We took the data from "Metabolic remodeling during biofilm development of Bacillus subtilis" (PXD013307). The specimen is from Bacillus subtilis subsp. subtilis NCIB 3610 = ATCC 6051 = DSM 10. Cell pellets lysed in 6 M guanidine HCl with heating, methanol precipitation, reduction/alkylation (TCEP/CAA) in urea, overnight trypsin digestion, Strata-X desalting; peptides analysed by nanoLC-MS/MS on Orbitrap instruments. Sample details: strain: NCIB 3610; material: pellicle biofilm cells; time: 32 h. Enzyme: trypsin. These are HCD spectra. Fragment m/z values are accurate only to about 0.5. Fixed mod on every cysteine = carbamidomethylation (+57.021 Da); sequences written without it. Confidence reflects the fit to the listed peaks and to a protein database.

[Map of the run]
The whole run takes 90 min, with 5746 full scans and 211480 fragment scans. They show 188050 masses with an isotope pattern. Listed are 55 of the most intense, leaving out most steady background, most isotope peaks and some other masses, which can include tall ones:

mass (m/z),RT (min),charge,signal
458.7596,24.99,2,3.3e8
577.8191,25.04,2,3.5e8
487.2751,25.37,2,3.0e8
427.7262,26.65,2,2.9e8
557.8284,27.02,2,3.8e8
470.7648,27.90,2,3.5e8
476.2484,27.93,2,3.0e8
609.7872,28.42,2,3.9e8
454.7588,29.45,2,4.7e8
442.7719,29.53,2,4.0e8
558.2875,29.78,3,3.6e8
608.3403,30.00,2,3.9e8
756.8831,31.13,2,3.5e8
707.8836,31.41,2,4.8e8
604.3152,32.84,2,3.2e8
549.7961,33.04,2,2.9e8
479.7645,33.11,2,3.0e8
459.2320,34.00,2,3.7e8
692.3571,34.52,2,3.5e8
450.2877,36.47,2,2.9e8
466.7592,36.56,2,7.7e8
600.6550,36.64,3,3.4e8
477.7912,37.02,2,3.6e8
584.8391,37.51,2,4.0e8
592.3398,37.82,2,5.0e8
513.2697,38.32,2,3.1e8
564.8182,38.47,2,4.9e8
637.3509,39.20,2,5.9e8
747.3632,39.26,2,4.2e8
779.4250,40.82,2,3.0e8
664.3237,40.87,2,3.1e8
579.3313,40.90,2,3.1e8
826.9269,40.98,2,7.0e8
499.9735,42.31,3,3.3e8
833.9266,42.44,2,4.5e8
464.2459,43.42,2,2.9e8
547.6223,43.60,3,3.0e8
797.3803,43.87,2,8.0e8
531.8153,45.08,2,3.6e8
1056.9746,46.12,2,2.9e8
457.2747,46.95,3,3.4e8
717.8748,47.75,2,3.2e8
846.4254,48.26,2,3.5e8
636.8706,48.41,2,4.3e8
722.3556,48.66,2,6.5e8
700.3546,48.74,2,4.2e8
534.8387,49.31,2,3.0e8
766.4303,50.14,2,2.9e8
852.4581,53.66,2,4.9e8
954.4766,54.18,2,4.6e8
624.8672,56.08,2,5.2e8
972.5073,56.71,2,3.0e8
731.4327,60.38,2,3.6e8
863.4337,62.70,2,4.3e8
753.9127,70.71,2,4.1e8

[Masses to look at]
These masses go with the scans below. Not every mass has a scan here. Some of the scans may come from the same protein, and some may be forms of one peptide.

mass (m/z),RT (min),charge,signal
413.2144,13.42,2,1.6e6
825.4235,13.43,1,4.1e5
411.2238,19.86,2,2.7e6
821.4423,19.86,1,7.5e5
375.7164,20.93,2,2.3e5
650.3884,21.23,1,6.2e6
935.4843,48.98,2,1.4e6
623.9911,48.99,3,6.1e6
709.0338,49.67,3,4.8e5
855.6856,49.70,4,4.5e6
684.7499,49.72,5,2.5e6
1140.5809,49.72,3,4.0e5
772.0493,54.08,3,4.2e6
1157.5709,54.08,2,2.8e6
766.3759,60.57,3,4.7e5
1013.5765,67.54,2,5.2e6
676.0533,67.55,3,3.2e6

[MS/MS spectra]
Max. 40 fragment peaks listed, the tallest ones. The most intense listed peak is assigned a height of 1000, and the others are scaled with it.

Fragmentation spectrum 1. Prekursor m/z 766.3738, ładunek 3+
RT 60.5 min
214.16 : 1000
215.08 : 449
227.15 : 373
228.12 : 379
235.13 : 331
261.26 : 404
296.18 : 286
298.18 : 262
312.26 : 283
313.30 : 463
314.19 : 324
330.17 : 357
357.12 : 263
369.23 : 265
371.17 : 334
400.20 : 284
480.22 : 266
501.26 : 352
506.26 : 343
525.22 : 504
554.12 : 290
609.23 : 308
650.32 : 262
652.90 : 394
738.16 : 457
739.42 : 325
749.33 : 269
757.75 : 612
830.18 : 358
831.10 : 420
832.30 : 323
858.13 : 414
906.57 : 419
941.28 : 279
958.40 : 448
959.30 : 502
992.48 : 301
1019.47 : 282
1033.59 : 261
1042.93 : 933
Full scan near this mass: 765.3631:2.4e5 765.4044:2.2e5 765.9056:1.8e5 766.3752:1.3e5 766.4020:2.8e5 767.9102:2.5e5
Peak annotations: y6²⁺ at 369.23; y18²⁺ at 1042.93; b3 +(-17.03)-QTV at 312.26; b9 at 958.40; b18²⁺ at 1033.59; y2-H2O at 214.16; b9-NH3 at 941.28
Suggested sequence: (-17.03)-QTVCENTAAVIVQYPNFFGR - possible, 60%

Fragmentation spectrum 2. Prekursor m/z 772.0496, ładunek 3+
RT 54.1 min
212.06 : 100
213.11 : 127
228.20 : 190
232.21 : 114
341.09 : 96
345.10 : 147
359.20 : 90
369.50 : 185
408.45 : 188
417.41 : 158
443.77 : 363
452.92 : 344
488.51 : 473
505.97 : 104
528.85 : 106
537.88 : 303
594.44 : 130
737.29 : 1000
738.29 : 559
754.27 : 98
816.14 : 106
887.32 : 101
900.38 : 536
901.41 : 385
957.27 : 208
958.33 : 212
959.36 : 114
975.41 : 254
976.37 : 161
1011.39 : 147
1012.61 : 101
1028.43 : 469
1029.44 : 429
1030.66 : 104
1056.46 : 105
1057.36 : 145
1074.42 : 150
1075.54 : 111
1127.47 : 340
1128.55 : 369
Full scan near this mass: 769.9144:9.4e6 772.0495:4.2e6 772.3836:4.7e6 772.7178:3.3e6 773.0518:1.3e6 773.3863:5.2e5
Peak annotations: y2 +GR at 232.21; y6 at 737.29; y7 +Y at 900.38; y8 +Q at 1028.43; y9 +V at 1127.47; b9 at 975.41; b10 +V at 1074.42; b10²⁺ at 537.88; b11²⁺ +I at 594.44; y8-NH3 at 1011.39; b2-H2O at 212.06; b2-NH3 at 213.11; b8-NH3 at 887.32; b9-H2O at 957.27; b9-NH3 at 958.33; b10-H2O at 1056.46; b10-NH3 at 1057.36; b10-H2O²⁺ at 528.85; y6 13C at 738.29; y7 13C at 901.41; b9-NH3 13C at 959.36; b9 13C at 976.37; b10 13C at 1075.54
Suggested sequence: QTVCENTAAVIVQYPNFFGR - probable, 90%

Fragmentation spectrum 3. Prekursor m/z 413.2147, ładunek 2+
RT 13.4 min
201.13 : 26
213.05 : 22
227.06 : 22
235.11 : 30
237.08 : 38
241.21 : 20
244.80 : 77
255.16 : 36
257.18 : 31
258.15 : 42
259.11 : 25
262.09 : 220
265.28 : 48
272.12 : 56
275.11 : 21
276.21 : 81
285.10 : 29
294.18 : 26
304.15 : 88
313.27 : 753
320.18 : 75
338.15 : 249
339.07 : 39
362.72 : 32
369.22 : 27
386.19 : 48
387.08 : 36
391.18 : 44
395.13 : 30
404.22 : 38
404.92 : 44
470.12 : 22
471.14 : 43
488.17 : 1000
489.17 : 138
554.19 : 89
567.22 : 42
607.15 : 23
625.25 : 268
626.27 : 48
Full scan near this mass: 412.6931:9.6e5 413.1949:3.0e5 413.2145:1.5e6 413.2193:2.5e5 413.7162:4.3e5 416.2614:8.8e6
Peak annotations: y2 +SR at 262.09; y3 +E at 391.18; y4 +P at 488.17; y5 +H at 625.25; y5²⁺ at 313.27; b2 +TV at 201.13; b3 +H at 338.15; y4-NH3 at 471.14; y5-H2O²⁺ at 304.15; b3-H2O at 320.18; y4 13C at 489.17; y5 13C at 626.27
Suggested sequence: TVHPESR - confident, 99%

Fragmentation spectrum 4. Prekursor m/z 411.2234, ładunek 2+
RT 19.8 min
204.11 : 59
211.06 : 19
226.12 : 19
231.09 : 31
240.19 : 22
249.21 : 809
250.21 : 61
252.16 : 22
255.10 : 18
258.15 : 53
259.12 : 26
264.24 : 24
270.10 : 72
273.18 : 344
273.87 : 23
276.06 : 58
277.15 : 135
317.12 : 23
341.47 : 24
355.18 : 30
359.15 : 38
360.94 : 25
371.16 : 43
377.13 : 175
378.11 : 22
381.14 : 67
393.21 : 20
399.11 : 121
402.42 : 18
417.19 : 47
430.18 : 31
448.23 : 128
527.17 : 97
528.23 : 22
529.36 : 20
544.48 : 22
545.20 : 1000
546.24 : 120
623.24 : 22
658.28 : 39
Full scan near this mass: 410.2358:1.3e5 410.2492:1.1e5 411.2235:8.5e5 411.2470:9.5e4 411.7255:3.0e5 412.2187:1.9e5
Peak annotations: y2 +EK at 276.06; y3 +T at 377.13; y4 +A at 448.23; y5 +P at 545.20; y5²⁺ at 273.18; y6 +L at 658.28; b2 +YL at 277.15; b5 +PAT at 546.24; y2-H2O at 258.15; y3-H2O at 359.15; y4-H2O at 430.18; y5-H2O at 527.17; a2 at 249.21; a4 at 417.19; y3 13C at 378.11
Suggested sequence: YLPATEK - confident, 99%

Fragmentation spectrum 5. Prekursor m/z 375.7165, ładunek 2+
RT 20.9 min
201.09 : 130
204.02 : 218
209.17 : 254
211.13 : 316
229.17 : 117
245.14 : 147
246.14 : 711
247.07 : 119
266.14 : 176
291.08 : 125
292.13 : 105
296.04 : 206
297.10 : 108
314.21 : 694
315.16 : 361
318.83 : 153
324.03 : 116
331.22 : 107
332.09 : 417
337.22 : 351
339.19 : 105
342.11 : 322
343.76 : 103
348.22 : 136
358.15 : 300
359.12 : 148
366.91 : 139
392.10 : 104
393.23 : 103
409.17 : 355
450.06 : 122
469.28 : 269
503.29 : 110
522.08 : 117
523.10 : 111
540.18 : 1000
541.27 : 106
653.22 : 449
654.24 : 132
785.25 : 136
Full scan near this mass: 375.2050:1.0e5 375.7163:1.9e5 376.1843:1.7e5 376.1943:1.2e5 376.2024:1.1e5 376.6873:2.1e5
Peak annotations: y2 +GK at 204.02; y3 +Q at 332.09; y4 +H at 469.28; y5 +A at 540.18; y6 +I at 653.22; b2 +PI at 211.13; parent-H2O²⁺ at 366.91; y5 13C at 541.27; y6 13C at 654.24
Suggested sequence: PIAHQGK - confident, 99%

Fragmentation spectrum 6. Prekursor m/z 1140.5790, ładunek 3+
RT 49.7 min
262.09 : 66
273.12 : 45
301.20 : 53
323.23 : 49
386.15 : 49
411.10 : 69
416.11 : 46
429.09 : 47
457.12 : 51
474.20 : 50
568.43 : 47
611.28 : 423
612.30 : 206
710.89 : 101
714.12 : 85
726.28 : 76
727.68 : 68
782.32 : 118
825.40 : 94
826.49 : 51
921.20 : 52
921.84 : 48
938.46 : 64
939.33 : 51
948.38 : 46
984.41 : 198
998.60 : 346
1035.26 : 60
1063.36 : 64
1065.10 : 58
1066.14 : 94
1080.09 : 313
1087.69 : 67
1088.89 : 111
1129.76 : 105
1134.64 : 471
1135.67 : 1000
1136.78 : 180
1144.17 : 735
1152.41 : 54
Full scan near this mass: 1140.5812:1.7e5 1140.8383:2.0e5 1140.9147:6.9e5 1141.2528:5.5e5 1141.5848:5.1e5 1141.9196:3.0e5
Peak annotations: y2 +SR at 262.09; y4 +VI at 474.20; y5 +H at 611.28; y6 +D at 726.28; y7 +V at 825.40; y8 +I at 938.46; y10 +PV at 1134.64; b3 +NRD at 386.15; b8 at 948.38; b9 +S at 1035.26; y4-NH3 at 457.12; y13²⁺ or b15-NH3²⁺ at 782.32; y5 13C at 612.30; y7 13C at 826.49
Suggested sequence: NRDTVQYASFLGAGVYDHYQPVIVDHVISR - confident, 99%

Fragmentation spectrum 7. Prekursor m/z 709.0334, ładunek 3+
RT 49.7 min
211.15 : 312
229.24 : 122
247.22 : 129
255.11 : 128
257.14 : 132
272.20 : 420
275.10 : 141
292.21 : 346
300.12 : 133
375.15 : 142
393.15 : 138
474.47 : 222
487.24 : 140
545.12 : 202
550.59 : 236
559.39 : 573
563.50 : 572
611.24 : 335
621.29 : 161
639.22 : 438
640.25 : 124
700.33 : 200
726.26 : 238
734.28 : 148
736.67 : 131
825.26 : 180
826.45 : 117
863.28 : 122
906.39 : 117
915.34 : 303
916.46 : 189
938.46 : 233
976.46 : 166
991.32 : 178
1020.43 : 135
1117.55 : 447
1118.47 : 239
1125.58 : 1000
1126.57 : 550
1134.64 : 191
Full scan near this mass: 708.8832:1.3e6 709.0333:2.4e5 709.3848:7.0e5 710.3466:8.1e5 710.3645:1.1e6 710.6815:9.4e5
Against scan 6, the neutral mass is about 1294.64 Da lighter. The peaks in common include that scan's y4, y5, y6, y7, y8 and y10.
Peak annotations: y3 +ISR at 375.15; y4 +V at 474.47; y5 +H at 611.24; y6 +D at 726.26; y7 +V at 825.26; y8 +I at 938.46; y10 +PV at 1134.64; b8 at 863.28; b9 +Q at 991.32; b18²⁺ at 976.46; b9-H2O²⁺ at 487.24; a4 at 257.14; b6-H2O or b10²⁺ at 545.12; b7 or b13²⁺ at 700.33
Suggested sequence: GAGVYDHYQPVIVDHVISR - confident, 99%

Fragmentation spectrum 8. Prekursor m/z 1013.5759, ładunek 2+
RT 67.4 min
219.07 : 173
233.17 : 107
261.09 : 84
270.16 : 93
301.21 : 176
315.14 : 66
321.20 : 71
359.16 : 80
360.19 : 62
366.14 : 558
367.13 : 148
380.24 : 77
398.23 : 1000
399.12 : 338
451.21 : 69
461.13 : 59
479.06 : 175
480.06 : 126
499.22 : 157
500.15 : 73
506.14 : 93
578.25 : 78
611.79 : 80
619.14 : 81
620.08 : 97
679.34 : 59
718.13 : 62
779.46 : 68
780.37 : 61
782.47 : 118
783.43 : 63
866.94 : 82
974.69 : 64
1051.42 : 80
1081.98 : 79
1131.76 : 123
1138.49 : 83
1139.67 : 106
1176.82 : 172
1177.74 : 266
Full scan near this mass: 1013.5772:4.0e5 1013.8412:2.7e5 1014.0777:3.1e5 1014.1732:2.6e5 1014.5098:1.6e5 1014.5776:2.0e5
Peak annotations: y3 +PGK at 301.21; y4 +P at 398.23; y5 +T at 499.22; y8 +GLL at 782.47; y12 at 1176.82; b2 +SM at 219.07; b3 +F at 366.14; b5 +IV at 578.25; y4-H2O at 380.24; b4-H2O at 461.13; a4 at 451.21; b3 13C at 367.13; y4 13C at 399.12; y8 13C at 783.43
Suggested sequence: SMFIVSANPLALGLLTPPGK - confident, 99%

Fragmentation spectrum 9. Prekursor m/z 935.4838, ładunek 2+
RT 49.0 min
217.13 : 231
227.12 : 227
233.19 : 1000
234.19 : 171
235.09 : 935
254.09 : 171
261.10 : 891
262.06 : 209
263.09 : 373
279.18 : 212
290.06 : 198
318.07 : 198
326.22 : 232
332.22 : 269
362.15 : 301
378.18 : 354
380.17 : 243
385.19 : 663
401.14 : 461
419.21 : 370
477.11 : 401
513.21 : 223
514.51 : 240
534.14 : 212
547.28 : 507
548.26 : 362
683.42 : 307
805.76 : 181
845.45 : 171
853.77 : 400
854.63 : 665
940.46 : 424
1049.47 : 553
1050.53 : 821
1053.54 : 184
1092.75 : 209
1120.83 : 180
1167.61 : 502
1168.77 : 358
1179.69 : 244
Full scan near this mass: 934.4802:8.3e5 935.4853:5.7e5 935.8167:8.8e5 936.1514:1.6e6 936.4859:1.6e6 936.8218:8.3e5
Peak annotations: y4 at 547.28; y8 at 1049.47; b2 +FL at 261.10; b3 +A at 332.22; b4 +S at 419.21; b4-H2O at 401.14; a2 at 233.19
Suggested sequence: FLASICEPYLEPFRK - probable, 90%

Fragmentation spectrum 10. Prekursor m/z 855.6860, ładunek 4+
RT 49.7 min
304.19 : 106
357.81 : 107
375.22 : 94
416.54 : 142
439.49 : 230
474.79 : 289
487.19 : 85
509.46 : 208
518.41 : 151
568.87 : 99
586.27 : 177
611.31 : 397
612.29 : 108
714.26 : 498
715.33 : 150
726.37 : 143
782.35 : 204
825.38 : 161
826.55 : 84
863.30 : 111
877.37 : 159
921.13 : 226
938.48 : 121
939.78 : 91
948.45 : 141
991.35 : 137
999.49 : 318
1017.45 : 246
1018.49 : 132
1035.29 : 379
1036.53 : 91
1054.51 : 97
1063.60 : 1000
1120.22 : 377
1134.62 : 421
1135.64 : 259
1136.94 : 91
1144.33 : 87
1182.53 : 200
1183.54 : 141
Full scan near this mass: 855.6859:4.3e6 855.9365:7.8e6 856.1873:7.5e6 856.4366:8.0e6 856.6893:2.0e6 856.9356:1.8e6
Same neutral mass as scan 6, at another charge and at about the same time. Recurring here: scan 6's b8, y5, y6, y7, y8 and y10.
Peak annotations: y3 +ISR at 375.22; y5 +HV at 611.31; y6 +D at 726.37; y7 +V at 825.38; y8 +I at 938.48; y10 +PV at 1134.62; y15²⁺ at 921.13; y17²⁺ +GV at 999.49; b4 at 487.19; b5 +V at 586.27; b6 +Q at 714.26; b6²⁺ at 357.81; b7 +Y at 877.37; b7²⁺ at 439.49; b8 +A at 948.45; b8²⁺ at 474.79; b9²⁺ +S at 518.41; b10 +F at 1182.53; b9-H2O at 1017.45; y5 13C at 612.29; b6 13C at 715.33; y7 13C at 826.55; b9-H2O 13C at 1018.49; y10 13C at 1135.64; b10 13C at 1183.54
Suggested sequence: NRDTVQYASFLGAGVYDHYQPVIVDHVISR - confident, 99%

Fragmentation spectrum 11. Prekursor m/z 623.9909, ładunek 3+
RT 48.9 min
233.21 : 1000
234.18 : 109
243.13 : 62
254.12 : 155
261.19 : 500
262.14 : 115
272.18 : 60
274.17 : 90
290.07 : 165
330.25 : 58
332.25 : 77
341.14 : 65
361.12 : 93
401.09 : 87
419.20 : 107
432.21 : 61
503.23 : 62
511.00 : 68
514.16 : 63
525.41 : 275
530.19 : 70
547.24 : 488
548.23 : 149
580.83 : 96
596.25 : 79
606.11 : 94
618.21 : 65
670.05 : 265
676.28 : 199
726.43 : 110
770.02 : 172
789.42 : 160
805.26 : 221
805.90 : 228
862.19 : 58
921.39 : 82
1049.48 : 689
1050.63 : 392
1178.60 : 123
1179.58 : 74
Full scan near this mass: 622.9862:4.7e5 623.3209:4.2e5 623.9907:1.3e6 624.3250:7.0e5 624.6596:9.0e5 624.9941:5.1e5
The same neutral mass as scan 9, at another charge and at about the same time. The peaks in common include scan 9's b2, b3, b4, y4 and y8.
Peak annotations: y4 at 547.24; y4²⁺ at 274.17; y5 +E at 676.28; y6 +L at 789.42; y8 +PY at 1049.48; y8²⁺ at 525.41; y9 +E at 1178.60; y10²⁺ +C at 670.05; y11²⁺ +I at 726.43; y12²⁺ +S at 770.02; y13²⁺ +A at 805.90; b2 +FL at 261.19; b3 +A at 332.25; b4 +S at 419.20; y3-H2O at 432.21; y4-NH3 at 530.19; y9-H2O²⁺ at 580.83; b2-H2O at 243.13; b4-H2O at 401.09; b5-H2O at 514.16; a2 at 233.21; parent-H2O³⁺ at 618.21; y4 13C at 548.23; y8 13C at 1050.63; y9 13C at 1179.58
Suggested sequence: FLASICEPYLEPFRK - confident, 99%

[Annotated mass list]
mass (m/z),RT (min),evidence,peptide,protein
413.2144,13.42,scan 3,TVHPESR,gcvPA
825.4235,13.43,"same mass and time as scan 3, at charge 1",TVHPESR,gcvPA
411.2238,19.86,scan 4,YLPATEK,gcvPA
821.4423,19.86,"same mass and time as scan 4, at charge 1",YLPATEK,gcvPA
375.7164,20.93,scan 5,PIAHQGK,gcvPA
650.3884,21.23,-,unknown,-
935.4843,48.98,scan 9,FLASICEPYLEPFRK,ylmG
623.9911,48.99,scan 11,FLASICEPYLEPFRK,ylmG
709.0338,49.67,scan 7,GAGVYDHYQPVIVDHVISR,gcvPA
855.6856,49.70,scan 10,NRDTVQYASFLGAGVYDHYQPVIVDHVISR,gcvPA
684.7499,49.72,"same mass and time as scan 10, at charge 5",NRDTVQYASFLGAGVYDHYQPVIVDHVISR,gcvPA
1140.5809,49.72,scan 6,NRDTVQYASFLGAGVYDHYQPVIVDHVISR,gcvPA
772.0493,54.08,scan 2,QTVCENTAAVIVQYPNFFGR,gcvPA
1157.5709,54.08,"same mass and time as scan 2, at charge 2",QTVCENTAAVIVQYPNFFGR,gcvPA
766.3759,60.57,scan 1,(-17.03)-QTVCENTAAVIVQYPNFFGR (uncertain),"gcvPA, if the peptide is right"
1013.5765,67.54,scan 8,SMFIVSANPLALGLLTPPGK,gcvPA
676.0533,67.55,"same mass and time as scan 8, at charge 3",SMFIVSANPLALGLLTPPGK,gcvPA

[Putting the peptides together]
- Scans 2, 3, 4, 5, 6, 7, 8 and 10: 7 peptides of Probable glycine dehydrogenase (decarboxylating) subunit 1 (gcvPA, P54376). These scans cover residues 5-11, 64-93, 163-169, 200-219 and 228-254 of its 448 residues. Scan 1 may belong here too.